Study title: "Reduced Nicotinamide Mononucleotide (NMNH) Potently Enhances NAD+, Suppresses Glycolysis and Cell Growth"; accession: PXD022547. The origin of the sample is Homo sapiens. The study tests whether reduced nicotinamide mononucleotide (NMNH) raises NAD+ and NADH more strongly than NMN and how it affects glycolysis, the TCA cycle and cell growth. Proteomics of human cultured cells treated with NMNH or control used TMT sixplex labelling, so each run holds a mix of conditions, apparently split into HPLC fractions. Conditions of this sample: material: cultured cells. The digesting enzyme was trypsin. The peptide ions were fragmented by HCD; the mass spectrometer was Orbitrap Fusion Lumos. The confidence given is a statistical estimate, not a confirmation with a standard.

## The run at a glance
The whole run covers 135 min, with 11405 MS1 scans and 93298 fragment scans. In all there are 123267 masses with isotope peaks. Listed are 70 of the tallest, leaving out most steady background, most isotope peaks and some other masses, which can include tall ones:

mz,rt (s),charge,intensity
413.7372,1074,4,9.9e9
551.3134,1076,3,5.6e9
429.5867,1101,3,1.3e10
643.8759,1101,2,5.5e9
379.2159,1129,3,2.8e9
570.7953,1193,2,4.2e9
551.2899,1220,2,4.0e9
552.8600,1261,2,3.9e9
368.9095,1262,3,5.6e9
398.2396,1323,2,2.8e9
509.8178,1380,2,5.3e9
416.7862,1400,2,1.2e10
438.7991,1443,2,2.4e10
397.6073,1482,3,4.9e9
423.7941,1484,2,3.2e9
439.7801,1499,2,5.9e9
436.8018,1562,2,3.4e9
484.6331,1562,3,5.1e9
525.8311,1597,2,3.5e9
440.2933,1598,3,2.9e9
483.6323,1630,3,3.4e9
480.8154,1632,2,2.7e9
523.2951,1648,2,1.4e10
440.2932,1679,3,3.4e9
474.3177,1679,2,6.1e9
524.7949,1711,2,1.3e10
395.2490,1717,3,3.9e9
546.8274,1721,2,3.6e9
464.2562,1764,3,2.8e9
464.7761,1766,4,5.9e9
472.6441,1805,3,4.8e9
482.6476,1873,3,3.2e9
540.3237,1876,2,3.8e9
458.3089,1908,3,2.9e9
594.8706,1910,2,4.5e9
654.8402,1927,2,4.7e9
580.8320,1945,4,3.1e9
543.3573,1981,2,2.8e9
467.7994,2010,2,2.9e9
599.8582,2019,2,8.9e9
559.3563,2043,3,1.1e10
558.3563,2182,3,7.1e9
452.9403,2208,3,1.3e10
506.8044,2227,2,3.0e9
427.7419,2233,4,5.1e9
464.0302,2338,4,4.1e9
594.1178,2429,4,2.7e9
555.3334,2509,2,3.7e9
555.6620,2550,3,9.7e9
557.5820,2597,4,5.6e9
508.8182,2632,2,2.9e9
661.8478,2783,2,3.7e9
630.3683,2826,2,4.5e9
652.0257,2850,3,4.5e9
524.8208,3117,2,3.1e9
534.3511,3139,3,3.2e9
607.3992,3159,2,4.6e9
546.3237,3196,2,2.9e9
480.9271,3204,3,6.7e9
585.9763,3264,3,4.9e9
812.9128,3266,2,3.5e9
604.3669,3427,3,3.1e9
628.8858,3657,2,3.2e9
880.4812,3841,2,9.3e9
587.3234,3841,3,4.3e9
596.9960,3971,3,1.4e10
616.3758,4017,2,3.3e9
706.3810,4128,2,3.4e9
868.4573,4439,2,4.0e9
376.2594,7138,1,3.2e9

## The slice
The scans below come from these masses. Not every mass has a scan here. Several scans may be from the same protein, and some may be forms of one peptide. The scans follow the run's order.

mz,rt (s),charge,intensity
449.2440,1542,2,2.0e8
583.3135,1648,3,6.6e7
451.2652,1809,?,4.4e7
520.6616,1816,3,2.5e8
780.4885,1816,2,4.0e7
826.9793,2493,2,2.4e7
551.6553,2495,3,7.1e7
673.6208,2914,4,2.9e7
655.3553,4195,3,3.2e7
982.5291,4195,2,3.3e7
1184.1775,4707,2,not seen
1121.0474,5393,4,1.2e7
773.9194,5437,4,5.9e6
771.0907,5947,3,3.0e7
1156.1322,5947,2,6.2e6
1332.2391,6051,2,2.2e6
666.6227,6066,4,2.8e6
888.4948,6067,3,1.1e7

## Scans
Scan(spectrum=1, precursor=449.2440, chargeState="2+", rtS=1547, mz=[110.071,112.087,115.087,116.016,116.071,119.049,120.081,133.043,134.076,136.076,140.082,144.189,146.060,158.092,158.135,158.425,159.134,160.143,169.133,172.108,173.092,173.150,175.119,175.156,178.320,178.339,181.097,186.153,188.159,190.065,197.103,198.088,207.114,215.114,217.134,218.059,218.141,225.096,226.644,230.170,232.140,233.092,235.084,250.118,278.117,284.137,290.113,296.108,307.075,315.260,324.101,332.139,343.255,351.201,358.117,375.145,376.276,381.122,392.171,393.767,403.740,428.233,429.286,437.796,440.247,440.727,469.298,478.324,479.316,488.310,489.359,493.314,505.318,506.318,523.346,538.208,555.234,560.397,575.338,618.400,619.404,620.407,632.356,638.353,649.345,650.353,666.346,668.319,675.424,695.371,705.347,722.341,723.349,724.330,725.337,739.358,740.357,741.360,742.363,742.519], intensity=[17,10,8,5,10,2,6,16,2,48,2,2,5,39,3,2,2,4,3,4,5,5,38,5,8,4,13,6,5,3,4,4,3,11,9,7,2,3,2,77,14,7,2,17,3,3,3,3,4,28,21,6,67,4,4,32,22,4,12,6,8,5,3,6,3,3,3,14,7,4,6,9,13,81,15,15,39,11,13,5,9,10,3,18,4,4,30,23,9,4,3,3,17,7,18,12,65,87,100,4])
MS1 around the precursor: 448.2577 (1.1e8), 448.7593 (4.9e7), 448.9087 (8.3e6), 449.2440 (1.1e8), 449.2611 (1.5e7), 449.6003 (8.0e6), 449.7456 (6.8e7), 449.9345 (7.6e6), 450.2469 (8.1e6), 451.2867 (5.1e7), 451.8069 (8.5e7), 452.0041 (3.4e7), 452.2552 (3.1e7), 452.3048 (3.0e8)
Assignments: none made
Suggested sequence: none found

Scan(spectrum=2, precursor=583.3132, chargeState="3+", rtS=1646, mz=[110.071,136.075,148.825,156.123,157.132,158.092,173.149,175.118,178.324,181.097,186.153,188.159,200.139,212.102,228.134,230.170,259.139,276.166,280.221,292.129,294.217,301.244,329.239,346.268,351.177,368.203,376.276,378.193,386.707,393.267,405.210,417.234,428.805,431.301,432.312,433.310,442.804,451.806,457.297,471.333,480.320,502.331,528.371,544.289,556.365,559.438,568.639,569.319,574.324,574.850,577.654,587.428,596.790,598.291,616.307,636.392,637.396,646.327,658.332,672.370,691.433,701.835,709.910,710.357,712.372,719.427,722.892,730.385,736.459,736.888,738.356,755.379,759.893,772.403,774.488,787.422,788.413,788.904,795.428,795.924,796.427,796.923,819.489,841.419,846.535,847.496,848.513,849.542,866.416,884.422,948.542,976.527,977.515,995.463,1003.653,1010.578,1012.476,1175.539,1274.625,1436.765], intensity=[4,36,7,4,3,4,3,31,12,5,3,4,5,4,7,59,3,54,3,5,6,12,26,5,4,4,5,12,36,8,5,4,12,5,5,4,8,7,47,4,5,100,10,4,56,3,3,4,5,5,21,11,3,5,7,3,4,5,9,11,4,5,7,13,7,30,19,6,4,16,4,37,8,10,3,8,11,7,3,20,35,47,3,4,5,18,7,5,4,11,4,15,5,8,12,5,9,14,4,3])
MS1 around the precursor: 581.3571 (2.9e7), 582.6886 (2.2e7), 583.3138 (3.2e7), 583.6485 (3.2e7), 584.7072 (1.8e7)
Assignments: 136.075 [imm(Y)], 158.092 [y1-17], 175.118 [y1], 200.139 [int(QV-28)], 212.102 [int(PN)], 228.134 [int(QV)], 230.170 [whole tag], 259.139 [y2-17], 276.166 [y2], 292.129 [int(YQ)], 301.244 [a1], 329.239 [b1], 368.203 [int(PNR)], 378.193 [y6-17^2], 386.707 [y6^2], 405.210 [y3], 457.297 [b2], 528.371 [a3], 544.289 [y4-17], 556.365 [b3], 596.790 [y9^2], 598.291 [int(PNRET)], 646.327 [y10^2], 658.332 [y5-17], 672.370 [b9^2], 691.433 [a4], 701.835 [y11-17^2], 710.357 [y11^2], 719.427 [b4], 736.888 [b10^2], 755.379 [y6-17], 772.403 [y6], 787.422 [b11^2], 819.489 [a5], 847.496 [b5], 884.422 [y7-17], 976.527 [b6], 1012.476 [y8-17], 1175.539 [y9-17], 1274.625 [y10-17]
Suggested sequence: [+229.1629]-VQVYQEPNRETR (high, 99%)
Protein: Phosphoribosyl pyrophosphate synthase-associated protein 2 (PRPSAP2, O60256)

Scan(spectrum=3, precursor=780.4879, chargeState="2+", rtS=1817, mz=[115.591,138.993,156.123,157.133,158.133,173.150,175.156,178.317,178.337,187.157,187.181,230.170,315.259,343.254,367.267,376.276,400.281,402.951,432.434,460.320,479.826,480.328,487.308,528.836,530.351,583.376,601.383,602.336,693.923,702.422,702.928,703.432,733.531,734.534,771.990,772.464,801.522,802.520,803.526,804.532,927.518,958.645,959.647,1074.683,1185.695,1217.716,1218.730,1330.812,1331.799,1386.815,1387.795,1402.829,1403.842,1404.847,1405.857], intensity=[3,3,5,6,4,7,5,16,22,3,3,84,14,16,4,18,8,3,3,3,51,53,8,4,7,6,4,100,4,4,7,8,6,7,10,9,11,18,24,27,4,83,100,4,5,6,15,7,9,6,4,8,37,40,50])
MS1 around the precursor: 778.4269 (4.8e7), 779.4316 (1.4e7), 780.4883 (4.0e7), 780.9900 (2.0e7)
Assignments: 230.170 [whole tag], 315.259 [a1], 343.254 [b1], 376.276 [y1], 400.281 [b2], 479.826 [y4^2], 480.328 [y4^2+i], 487.308 [b3], 583.376 [int(PQK[+229.1629])], 602.336 [b4], 733.531 [y2], 958.645 [y4], 959.647 [y4+i], 1217.716 [y7]
Suggested sequence: [+229.1629]-LGSDPQK[+229.1629]K[+229.1629] (high, 98%)
Protein: Cytosolic non-specific dipeptidase (CNDP2, Q96KP4)

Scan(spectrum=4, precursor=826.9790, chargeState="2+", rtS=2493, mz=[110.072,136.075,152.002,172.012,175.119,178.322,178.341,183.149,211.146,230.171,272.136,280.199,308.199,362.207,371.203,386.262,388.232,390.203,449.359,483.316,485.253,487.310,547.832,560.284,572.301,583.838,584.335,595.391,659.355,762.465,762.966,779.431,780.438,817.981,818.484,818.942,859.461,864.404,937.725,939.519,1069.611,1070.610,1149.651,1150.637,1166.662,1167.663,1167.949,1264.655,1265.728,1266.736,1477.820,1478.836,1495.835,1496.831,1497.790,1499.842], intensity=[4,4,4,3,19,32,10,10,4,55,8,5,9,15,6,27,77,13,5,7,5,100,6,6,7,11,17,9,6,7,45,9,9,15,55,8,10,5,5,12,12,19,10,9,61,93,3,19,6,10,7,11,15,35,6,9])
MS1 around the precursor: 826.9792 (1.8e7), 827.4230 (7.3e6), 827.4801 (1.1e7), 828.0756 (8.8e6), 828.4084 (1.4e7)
Assignments: 175.119 [y1], 230.171 [whole tag], 272.136 [y3-17], 308.199 [int(PPI)], 371.203 [y4-17], 388.232 [y4], 485.253 [y5-18], 487.310 [b2], 560.284 [y6], 583.838 [y12^2], 659.355 [y7], 762.465 [y13^2], 817.981 [prec-18^2], 818.484 [prec-17^2], 859.461 [y9], 1069.611 [y11], 1149.651 [y12-17], 1166.662 [y12], 1265.728 [b10], 1478.836 [b13]
Suggested sequence: EK[+229.1629]PPITVVGDVGGR (high, 99%)
Protein: Phosphoribosyl pyrophosphate synthase-associated protein 2 (PRPSAP2, O60256) (or a close relative)

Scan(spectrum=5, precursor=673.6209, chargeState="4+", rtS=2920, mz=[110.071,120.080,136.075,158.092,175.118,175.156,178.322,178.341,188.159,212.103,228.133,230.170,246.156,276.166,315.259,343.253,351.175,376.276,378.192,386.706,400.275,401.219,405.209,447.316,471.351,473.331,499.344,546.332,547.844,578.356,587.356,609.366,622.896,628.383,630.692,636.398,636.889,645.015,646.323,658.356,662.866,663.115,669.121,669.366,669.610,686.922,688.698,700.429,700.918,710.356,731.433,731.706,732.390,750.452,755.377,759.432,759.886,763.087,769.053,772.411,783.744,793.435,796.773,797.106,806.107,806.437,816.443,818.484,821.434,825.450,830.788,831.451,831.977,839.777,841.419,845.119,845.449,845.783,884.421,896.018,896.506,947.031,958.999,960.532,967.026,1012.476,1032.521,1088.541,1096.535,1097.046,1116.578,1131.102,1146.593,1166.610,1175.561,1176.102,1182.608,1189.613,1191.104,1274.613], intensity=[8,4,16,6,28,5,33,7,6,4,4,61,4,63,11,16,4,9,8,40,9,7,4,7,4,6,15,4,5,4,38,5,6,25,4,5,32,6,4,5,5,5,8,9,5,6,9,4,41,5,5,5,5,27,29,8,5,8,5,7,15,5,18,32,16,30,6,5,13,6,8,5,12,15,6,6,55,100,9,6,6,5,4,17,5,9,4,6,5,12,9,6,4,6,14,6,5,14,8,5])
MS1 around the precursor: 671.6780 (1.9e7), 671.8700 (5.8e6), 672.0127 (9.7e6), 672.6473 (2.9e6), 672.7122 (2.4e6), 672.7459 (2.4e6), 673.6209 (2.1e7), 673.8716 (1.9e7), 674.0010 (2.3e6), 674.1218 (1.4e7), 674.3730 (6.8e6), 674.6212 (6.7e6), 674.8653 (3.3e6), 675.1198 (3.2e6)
Compared with scan 2, this peptide measures about 943.54 Da heavier. The peaks in common include scan 2's y1, y2, y3, y6, y6^2, y10^2 and y11^2.
Assignments: 136.075 [imm(Y)], 158.092 [y1-17], 175.118 [y1], 212.103 [int(PN)], 228.133 [int(VQ)], 230.170 [whole tag], 276.166 [y2], 315.259 [a1], 343.253 [b1], 378.192 [y6-17^2], 386.706 [y6^2], 400.275 [b2], 405.209 [y3], 471.351 [a3], 499.344 [b3], 578.356 [b7-18^2], 587.356 [b7^2], 628.383 [b4], 636.889 [b8^2], 645.015 [y14^3], 646.323 [y10^2], 669.121 [prec-18^4], 669.366 [prec-17^4], 688.698 [y15^3], 700.918 [b9^2], 710.356 [y11^2], 731.433 [a5], 731.706 [y16^3], 750.452 [b10^2], 755.377 [y6-17], 759.432 [b5], 759.886 [y12^2], 763.087 [b16^3], 772.411 [y6], 783.744 [y18^3], 806.107 [b17^3], 806.437 [b17^3+i], 816.443 [b6], 831.977 [b11^2], 839.777 [b18^3], 884.421 [y7-17], 896.018 [b12^2], 960.532 [b13^2], 967.026 [y14^2], 1012.476 [y8-17], 1088.541 [y16-17^2], 1146.593 [y17^2], 1166.610 [y18-17^2], 1274.613 [y10-17]
Suggested sequence: [+229.1629]-LGVEMGK[+229.1629]VQVYQEPNRETR (high, 99%)
Protein: Phosphoribosyl pyrophosphate synthase-associated protein 2 (PRPSAP2, O60256)

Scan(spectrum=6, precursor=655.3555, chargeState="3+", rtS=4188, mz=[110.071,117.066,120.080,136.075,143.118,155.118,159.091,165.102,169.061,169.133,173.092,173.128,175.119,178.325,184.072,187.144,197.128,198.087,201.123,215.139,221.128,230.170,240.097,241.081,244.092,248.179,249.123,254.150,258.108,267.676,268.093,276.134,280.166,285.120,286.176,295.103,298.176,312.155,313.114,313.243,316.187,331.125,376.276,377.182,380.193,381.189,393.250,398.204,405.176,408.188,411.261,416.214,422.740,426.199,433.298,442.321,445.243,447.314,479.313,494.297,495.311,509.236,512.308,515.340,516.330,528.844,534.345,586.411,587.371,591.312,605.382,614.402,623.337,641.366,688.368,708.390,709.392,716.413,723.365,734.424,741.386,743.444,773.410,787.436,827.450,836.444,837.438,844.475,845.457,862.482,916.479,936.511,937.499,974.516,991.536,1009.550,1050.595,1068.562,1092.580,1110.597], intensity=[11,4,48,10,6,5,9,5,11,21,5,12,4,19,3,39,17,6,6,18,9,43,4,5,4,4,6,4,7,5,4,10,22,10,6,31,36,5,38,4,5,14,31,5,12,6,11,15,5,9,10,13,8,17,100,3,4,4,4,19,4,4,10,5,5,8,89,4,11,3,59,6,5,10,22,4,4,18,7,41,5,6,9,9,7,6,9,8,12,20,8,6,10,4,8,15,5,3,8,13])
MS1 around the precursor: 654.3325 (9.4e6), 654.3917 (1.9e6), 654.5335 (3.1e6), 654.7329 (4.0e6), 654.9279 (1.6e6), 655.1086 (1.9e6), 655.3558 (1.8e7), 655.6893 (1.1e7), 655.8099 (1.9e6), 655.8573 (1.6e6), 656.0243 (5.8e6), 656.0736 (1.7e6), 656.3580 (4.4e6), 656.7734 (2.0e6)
Assignments: 120.080 [imm(F)], 169.061 [b2-18], 169.133 [int(PV-28)], 173.092 [int(AT)], 173.128 [int(SI-28)], 187.144 [int(TL-28)], 197.128 [int(PV)], 201.123 [int(SI)], 215.139 [int(TL)], 221.128 [int(TF-28)], 230.170 [whole tag], 240.097 [int(QE-18)], 244.092 [b3], 249.123 [int(TF)], 258.108 [int(QE)], 267.676 [y3^2], 276.134 [int(FQ)], 280.166 [int(SIP-18)], 298.176 [int(SIP)], 313.114 [b4-18], 316.187 [int(TLT)], 331.125 [b4], 376.276 [y1], 377.182 [int(TFQ)], 405.176 [int(FQE)], 411.261 [int(IPVT)], 422.740 [y6-18^2], 426.199 [b5-18], 433.298 [y2], 512.308 [int(PVTLT)], 516.330 [y3-18], 534.345 [y3], 587.371 [y4-18], 605.382 [y4], 716.413 [y5-18], 723.365 [b8-18], 734.424 [y5], 836.444 [b9-18], 844.475 [y6-18], 845.457 [y6-17], 862.482 [y6], 937.499 [b10-18], 991.536 [y7-18], 1009.550 [y7], 1092.580 [y8-18], 1110.597 [y8]
Suggested sequence: EGGSIPVTLTFQEATGK[+229.1629] (high, 99%)
Protein: Cytosolic non-specific dipeptidase (CNDP2, Q96KP4)

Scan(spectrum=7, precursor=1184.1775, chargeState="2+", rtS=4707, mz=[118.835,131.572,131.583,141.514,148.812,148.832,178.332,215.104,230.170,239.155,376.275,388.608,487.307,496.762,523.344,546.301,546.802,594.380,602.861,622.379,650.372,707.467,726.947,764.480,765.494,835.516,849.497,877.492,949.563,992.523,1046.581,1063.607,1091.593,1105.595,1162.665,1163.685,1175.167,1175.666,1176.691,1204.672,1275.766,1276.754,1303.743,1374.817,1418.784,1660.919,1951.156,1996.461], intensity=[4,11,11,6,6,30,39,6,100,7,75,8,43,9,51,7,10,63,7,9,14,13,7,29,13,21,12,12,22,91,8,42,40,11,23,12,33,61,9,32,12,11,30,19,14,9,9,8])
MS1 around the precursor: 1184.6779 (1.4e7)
Assignments: none made
Suggested sequence: unknown

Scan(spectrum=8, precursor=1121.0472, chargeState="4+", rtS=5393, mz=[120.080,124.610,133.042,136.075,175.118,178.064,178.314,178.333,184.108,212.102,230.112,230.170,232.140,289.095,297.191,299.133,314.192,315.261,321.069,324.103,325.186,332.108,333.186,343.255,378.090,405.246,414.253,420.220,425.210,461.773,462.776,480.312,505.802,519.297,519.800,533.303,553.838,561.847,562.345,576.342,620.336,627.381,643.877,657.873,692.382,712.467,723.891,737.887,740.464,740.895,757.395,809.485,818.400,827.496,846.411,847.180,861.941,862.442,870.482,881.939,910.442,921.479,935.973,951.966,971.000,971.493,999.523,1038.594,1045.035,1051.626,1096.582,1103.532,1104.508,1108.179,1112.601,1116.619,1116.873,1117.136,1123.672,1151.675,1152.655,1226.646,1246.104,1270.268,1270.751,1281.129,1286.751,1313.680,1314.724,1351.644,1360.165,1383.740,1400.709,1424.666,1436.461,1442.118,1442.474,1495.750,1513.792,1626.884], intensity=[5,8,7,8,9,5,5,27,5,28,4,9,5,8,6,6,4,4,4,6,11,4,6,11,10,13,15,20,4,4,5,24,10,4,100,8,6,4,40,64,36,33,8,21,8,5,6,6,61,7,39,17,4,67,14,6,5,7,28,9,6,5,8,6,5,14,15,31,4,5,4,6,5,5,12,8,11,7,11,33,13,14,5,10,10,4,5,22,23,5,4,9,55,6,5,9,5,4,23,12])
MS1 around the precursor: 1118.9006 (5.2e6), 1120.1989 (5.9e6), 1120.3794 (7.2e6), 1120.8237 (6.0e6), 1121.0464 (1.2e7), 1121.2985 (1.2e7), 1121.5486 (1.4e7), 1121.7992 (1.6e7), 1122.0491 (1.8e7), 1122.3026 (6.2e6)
Assignments: 120.080 [imm(F)], 133.042 [imm(C(cam))], 136.075 [imm(Y)], 175.118 [y1], 184.108 [int(PN-28)], 212.102 [int(PN)], 230.112 [int(TQ)], 230.170 [whole tag], 232.140 [y2], 289.095 [int(C[+57.0215]GA)], 299.133 [int(SPN)], 314.192 [b3^2], 315.261 [a1], 321.069 [int(C[+57.0215]C[+57.0215])], 324.103 [int(YC[+57.0215])], 325.186 [int(PNI)], 332.108 [int(DTD)], 333.186 [y3], 343.255 [b1], 378.090 [int(C[+57.0215]C[+57.0215]G)], 405.246 [b5-18^2], 414.253 [b5^2], 420.220 [y4], 462.776 [b6^2], 480.312 [b2], 519.800 [b7^2], 533.303 [y5], 576.342 [b8^2], 620.336 [y6], 627.381 [b3], 657.873 [b9^2], 712.467 [a4], 737.887 [b10^2], 740.464 [b4], 757.395 [y7], 809.485 [b5-18], 827.496 [b5], 846.411 [b12^2], 870.482 [y8], 881.939 [b13^2], 910.442 [b14^2], 951.966 [b15-18^2], 999.523 [y9], 1038.594 [b7], 1112.601 [y10], 1151.675 [b8], 1226.646 [y11], 1281.129 [y24^2], 1286.751 [a9], 1313.680 [y12], 1314.724 [b9], 1351.644 [y26-17^2], 1360.165 [y26^2], 1400.709 [y13], 1513.792 [y14], 1626.884 [y15]
Suggested sequence: [+229.1629]-IHFISPNIYC[+57.0215]C[+57.0215]GAGTAADTDMTTQLISSNLELHSLSTGR (high, 99%)
Protein: Proteasome subunit beta type-7 (PSMB7, Q99436)

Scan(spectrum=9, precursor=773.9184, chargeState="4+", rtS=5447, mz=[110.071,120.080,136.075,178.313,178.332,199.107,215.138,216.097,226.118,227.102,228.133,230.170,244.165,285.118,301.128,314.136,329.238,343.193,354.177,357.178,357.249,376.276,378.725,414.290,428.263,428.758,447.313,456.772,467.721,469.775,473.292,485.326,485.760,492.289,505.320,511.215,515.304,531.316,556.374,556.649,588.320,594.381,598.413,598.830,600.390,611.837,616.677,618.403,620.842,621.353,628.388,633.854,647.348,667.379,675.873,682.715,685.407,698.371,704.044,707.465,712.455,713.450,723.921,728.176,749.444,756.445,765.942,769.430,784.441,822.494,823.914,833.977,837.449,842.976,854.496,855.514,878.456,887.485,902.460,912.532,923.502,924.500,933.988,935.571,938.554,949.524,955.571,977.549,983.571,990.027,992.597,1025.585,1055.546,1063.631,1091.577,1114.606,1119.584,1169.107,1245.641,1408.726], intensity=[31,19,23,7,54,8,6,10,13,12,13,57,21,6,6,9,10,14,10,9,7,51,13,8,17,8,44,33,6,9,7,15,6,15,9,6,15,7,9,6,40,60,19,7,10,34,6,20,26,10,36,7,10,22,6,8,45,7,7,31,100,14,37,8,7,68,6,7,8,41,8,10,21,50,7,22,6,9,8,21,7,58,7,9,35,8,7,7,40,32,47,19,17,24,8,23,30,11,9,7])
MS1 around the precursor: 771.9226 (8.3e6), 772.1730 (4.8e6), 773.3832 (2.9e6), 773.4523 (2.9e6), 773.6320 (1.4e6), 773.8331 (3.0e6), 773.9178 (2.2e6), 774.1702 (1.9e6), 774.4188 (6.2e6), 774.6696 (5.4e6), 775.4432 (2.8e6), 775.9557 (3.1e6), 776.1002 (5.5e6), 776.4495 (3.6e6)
Assignments: 110.071 [imm(H)], 136.075 [imm(Y)], 228.133 [int(AVG)], 230.170 [whole tag], 329.238 [b1], 357.178 [int(LNE)], 376.276 [y1], 505.320 [y2], 600.390 [y3-18], 616.677 [y13^3], 618.403 [y3], 667.379 [y9^2], 685.407 [b4], 723.921 [y10^2], 756.445 [b5], 765.942 [y11-17^2], 823.914 [b13^2], 833.977 [y12-18^2], 842.976 [y12^2], 855.514 [b6], 912.532 [b7], 924.500 [y13^2], 955.571 [a8], 983.571 [b8], 990.027 [y14^2], 1055.546 [y15^2], 1114.606 [b9], 1119.584 [y17^2], 1169.107 [y18^2], 1245.641 [b10], 1408.726 [b11]
Suggested sequence: [+229.1629]-VLNEAVGAMMYHTITLTREDLEK[+229.1629] (high, 99%)
Protein: C-terminal-binding protein 2 (CTBP2, P56545)

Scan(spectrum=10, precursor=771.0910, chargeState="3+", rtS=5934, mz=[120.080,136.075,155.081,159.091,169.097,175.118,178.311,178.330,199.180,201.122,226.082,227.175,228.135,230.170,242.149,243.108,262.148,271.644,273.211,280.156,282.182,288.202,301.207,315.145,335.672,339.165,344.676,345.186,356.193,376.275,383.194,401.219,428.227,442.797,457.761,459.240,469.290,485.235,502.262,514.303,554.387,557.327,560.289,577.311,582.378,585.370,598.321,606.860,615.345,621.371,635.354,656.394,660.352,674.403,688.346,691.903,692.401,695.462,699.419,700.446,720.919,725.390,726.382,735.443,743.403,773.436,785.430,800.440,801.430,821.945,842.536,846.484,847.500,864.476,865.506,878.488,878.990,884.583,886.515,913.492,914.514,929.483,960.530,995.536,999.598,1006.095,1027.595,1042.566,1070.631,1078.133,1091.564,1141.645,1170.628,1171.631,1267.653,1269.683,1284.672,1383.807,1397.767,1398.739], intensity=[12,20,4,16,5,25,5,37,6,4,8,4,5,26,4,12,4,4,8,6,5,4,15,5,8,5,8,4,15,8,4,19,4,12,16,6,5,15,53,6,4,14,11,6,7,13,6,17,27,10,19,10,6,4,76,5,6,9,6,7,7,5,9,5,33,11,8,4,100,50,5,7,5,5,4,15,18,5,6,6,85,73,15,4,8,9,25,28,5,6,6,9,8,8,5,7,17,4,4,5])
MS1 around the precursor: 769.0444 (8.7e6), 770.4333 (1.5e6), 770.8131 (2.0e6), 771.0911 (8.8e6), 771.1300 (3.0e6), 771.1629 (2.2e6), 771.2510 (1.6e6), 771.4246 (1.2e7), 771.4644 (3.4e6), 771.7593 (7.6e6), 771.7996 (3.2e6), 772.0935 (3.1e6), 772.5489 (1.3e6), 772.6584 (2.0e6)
Assignments: 159.091 [imm(W)], 175.118 [y1], 199.180 [int(LL-28)], 227.175 [int(LL)], 228.135 [int(IN)], 230.170 [whole tag], 242.149 [int(QL)], 243.108 [int(NQ)], 315.145 [int(WQ)], 356.193 [int(INQ)], 428.227 [int(QLW)], 459.240 [b2], 485.235 [y4-17], 502.262 [y4], 560.289 [b3], 598.321 [y5-17], 615.345 [y5], 660.352 [a4], 688.346 [b4], 725.390 [y6-18], 726.382 [y6-17], 743.403 [y6], 773.436 [a5], 801.430 [b5], 886.515 [a6], 914.514 [b6], 929.483 [y7], 999.598 [a7], 1027.595 [b7], 1042.566 [y8], 1141.645 [b8], 1170.628 [y9], 1171.631 [y9+i], 1267.653 [y10-17], 1284.672 [y10]
Suggested sequence: [+229.1629]-DNTQLLINQLWQLPTER (high, 99%)
Protein: Ribosome biogenesis regulatory protein homolog (RRS1, Q15050)

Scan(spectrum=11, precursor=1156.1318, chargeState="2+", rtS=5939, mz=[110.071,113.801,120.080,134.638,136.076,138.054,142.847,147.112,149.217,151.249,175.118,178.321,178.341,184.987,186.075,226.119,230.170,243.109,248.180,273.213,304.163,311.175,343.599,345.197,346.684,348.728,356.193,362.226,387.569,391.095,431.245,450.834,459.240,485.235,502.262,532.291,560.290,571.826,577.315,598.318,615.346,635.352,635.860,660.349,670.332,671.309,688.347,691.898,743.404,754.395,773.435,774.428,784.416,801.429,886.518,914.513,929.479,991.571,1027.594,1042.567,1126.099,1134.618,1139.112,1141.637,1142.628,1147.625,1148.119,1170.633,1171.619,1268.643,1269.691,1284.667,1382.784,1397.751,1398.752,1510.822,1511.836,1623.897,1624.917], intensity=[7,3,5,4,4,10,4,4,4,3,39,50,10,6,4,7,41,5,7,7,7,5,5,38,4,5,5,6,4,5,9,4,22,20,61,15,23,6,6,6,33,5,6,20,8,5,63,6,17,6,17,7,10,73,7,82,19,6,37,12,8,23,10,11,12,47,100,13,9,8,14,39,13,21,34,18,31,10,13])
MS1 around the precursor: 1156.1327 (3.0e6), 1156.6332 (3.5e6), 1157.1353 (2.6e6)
Same neutral mass as scan 10, in a different charge state and at about the same time. Recurring here: scan 10's y1, y4, y5, y6, y7, y8, y9 and y10.
Assignments: 175.118 [y1], 230.170 [whole tag], 243.109 [int(NQ)], 304.163 [y2], 345.197 [b1], 356.193 [int(INQ)], 431.245 [a2], 459.240 [b2], 485.235 [y4-17], 502.262 [y4], 532.291 [a3], 560.290 [b3], 598.318 [y5-17], 615.346 [y5], 660.349 [a4], 670.332 [b4-18], 688.347 [b4], 743.404 [y6], 773.435 [a5], 801.429 [b5], 886.518 [a6], 914.513 [b6], 929.479 [y7], 1027.594 [b7], 1042.567 [y8], 1141.637 [b8], 1147.625 [prec-17^2], 1148.119 [prec-17^2+i], 1170.633 [y9], 1269.691 [b9], 1284.667 [y10], 1382.784 [b10], 1397.751 [y11], 1398.752 [y11+i], 1510.822 [y12], 1511.836 [y12+i]
Suggested sequence: [+229.1629]-DNTQLLINQLWQLPTER (high, 99%)
Protein: Ribosome biogenesis regulatory protein homolog (RRS1, Q15050)

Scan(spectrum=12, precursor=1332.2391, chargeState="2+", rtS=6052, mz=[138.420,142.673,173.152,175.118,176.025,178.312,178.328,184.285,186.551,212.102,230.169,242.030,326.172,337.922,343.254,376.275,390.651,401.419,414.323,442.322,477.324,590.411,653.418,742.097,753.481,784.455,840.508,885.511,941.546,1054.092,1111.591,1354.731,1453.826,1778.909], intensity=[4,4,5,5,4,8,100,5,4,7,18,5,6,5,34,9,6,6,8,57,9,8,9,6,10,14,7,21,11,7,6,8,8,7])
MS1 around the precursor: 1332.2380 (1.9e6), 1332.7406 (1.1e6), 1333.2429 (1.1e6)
Assignments: 212.102 [int(PN)], 230.169 [whole tag], 326.172 [int(PEV)], 343.254 [b1], 376.275 [y1], 414.323 [a2], 442.322 [b2], 477.324 [y2], 590.411 [y3], 653.418 [b4], 753.481 [y4], 784.455 [b5], 840.508 [y5], 885.511 [b6], 941.546 [y6], 1111.591 [b8], 1354.731 [y10], 1453.826 [y11]
Suggested sequence: [+229.1629]-LVPNMTPEVVGEQVTSYLTK[+229.1629] (high, 99%)
Protein: Cytosolic non-specific dipeptidase (CNDP2, Q96KP4)

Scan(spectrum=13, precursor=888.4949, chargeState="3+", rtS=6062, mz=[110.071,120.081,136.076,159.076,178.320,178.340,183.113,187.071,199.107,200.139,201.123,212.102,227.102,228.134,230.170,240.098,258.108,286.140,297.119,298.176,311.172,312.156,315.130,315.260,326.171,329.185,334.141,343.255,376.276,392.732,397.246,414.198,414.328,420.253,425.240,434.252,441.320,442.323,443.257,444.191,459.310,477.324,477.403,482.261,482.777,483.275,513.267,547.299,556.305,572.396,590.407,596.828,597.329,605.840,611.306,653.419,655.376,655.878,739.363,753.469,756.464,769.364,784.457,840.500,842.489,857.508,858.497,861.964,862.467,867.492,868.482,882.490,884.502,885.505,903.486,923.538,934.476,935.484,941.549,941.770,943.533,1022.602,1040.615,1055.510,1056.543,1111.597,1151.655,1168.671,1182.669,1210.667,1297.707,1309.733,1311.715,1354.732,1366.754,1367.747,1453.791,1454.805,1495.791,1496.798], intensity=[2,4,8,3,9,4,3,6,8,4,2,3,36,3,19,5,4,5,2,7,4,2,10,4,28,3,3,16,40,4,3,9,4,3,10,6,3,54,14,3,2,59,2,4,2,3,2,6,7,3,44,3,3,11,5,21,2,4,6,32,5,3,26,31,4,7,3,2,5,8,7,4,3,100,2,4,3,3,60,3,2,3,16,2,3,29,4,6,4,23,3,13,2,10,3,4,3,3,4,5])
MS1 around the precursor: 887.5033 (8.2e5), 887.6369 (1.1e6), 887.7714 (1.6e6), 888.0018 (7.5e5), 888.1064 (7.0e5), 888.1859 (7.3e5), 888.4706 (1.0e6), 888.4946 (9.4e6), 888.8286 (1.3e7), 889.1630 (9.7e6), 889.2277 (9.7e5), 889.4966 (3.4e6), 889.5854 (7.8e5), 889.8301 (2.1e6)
Same neutral mass as scan 12, at another charge and at about the same time. Shared peaks include scan 12's b8, y1, y2, y3, y4, y5, y6 and y10.
Assignments: 136.076 [imm(Y)], 159.076 [int(GE-28)], 183.113 [int(VT-18)], 187.071 [int(GE)], 199.107 [int(TP)], 200.139 [int(QV-28)], 201.123 [int(VT)], 212.102 [int(PN)], 227.102 [int(PE)], 228.134 [int(QV)], 230.170 [whole tag], 240.098 [int(EQ-18)], 258.108 [int(EQ)], 286.140 [int(VGE)], 297.119 [int(GEQ-18)], 311.172 [int(VPN)], 315.130 [int(GEQ)], 315.260 [a1], 326.171 [int(PEV)], 343.255 [b1], 376.276 [y1], 414.198 [int(VGEQ)], 414.328 [a2], 425.240 [int(PEVV)], 442.323 [b2], 444.191 [int(PNMT)], 459.310 [y2-18], 477.324 [y2], 482.261 [int(PEVVG)], 572.396 [y3-18], 590.407 [y3], 611.306 [int(PEVVGE)], 653.419 [b4], 753.469 [y4], 756.464 [a5], 784.457 [b5], 840.500 [y5], 857.508 [a6], 867.492 [b6-18], 868.482 [b6-17], 882.490 [prec-18^3], 885.505 [b6], 923.538 [y6-18], 941.549 [y6], 1022.602 [y7-18], 1040.615 [y7], 1111.597 [b8], 1151.655 [y8-17], 1168.671 [y8], 1182.669 [a9], 1210.667 [b9], 1297.707 [y9], 1309.733 [b10], 1354.732 [y10], 1366.754 [b11], 1367.747 [b11+i], 1453.791 [y11], 1454.805 [y11+i], 1495.791 [b12], 1496.798 [b12+i]
Suggested sequence: [+229.1629]-LVPNMTPEVVGEQVTSYLTK[+229.1629] (high, 99%)
Protein: Cytosolic non-specific dipeptidase (CNDP2, Q96KP4)

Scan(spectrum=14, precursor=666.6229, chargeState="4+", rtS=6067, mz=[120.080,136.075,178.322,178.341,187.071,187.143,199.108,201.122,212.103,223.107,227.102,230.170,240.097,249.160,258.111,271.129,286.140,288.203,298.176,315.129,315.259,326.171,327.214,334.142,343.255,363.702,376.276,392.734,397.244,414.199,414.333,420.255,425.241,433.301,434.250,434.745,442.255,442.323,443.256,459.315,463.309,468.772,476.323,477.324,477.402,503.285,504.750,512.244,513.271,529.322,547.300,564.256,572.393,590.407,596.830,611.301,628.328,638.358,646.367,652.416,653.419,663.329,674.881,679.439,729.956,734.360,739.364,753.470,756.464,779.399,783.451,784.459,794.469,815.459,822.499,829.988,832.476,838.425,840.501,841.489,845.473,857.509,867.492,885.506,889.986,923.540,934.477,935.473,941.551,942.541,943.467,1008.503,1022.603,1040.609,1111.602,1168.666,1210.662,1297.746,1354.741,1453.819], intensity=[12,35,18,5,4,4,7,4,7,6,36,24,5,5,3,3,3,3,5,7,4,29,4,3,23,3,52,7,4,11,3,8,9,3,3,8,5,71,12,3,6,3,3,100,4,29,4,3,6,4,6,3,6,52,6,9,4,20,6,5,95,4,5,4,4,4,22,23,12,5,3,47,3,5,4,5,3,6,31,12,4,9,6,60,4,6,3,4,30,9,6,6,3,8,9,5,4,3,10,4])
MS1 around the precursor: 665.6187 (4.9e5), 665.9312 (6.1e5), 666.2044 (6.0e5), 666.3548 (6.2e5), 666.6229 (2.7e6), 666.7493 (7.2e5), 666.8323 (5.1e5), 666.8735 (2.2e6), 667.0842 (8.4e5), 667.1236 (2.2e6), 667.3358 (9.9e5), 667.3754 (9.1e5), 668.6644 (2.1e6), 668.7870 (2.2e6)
Same neutral mass as scan 13, in a different charge state and at about the same time. Recurring here: that scan's y2, y3, y4, y5, y6, y7, y10 and y11.
Assignments: 136.075 [imm(Y)], 187.071 [int(GE)], 199.108 [int(TP)], 201.122 [int(VT)], 212.103 [int(PN)], 227.102 [int(PE)], 230.170 [whole tag], 240.097 [int(EQ-18)], 258.111 [int(EQ)], 286.140 [int(VGE)], 315.129 [int(GEQ)], 315.259 [a1], 326.171 [int(PEV)], 343.255 [b1], 376.276 [y1], 414.199 [int(VGEQ)], 425.241 [int(PEVV)], 442.323 [b2], 459.315 [y2-18], 477.324 [y2], 572.393 [y3-18], 590.407 [y3], 611.301 [int(PEVVGE)], 653.419 [b4], 753.470 [y4], 756.464 [a5], 784.459 [b5], 822.499 [y5-18], 840.501 [y5], 857.509 [a6], 867.492 [b6-18], 885.506 [b6], 889.986 [y14^2], 923.540 [y6-18], 941.551 [y6], 1022.603 [y7-18], 1040.609 [y7], 1111.602 [b8], 1210.662 [b9], 1354.741 [y10], 1453.819 [y11]
Suggested sequence: [+229.1629]-LVPNMTPEVVGEQVTSYLTK[+229.1629] (high, 99%)
Protein: Cytosolic non-specific dipeptidase (CNDP2, Q96KP4)

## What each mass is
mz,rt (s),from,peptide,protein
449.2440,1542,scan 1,unknown,-
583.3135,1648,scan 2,[+229.1629]-VQVYQEPNRETR,PRPSAP2
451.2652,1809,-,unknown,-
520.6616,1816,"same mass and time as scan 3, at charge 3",[+229.1629]-LGSDPQK[+229.1629]K[+229.1629],CNDP2
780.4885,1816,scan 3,[+229.1629]-LGSDPQK[+229.1629]K[+229.1629],CNDP2
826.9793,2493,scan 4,EK[+229.1629]PPITVVGDVGGR,PRPSAP2 (or a close relative)
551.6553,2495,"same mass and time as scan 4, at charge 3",EK[+229.1629]PPITVVGDVGGR,PRPSAP2 (or a close relative)
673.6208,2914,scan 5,[+229.1629]-LGVEMGK[+229.1629]VQVYQEPNRETR,PRPSAP2
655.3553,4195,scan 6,EGGSIPVTLTFQEATGK[+229.1629],CNDP2
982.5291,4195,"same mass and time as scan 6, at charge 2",EGGSIPVTLTFQEATGK[+229.1629],CNDP2
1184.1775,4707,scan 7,unknown,-
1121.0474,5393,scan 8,[+229.1629]-IHFISPNIYC[+57.0215]C[+57.0215]GAGTAADTDMTTQLISSNLELHSLSTGR,PSMB7
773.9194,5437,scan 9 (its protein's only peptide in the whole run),[+229.1629]-VLNEAVGAMMYHTITLTREDLEK[+229.1629],CTBP2 (rests on one peptide)
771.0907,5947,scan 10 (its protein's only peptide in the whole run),[+229.1629]-DNTQLLINQLWQLPTER,RRS1 (rests on one peptide)
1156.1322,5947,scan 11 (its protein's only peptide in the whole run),[+229.1629]-DNTQLLINQLWQLPTER,RRS1 (rests on one peptide)
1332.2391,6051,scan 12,[+229.1629]-LVPNMTPEVVGEQVTSYLTK[+229.1629],CNDP2
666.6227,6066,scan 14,[+229.1629]-LVPNMTPEVVGEQVTSYLTK[+229.1629],CNDP2
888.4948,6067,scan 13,[+229.1629]-LVPNMTPEVVGEQVTSYLTK[+229.1629],CNDP2

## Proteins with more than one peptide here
- Scans 2, 4 and 5: 3 peptides of Phosphoribosyl pyrophosphate synthase-associated protein 2 (PRPSAP2, O60256). These scans cover residues 42-60 and 250-263 of its 369 residues. 1 of the peptides could also come from a close relative.
- Scans 3, 6, 12, 13 and 14: 3 peptides of Cytosolic non-specific dipeptidase (CNDP2, Q96KP4). These scans cover residues 85-92, 344-363 and 414-430 of its 475 residues.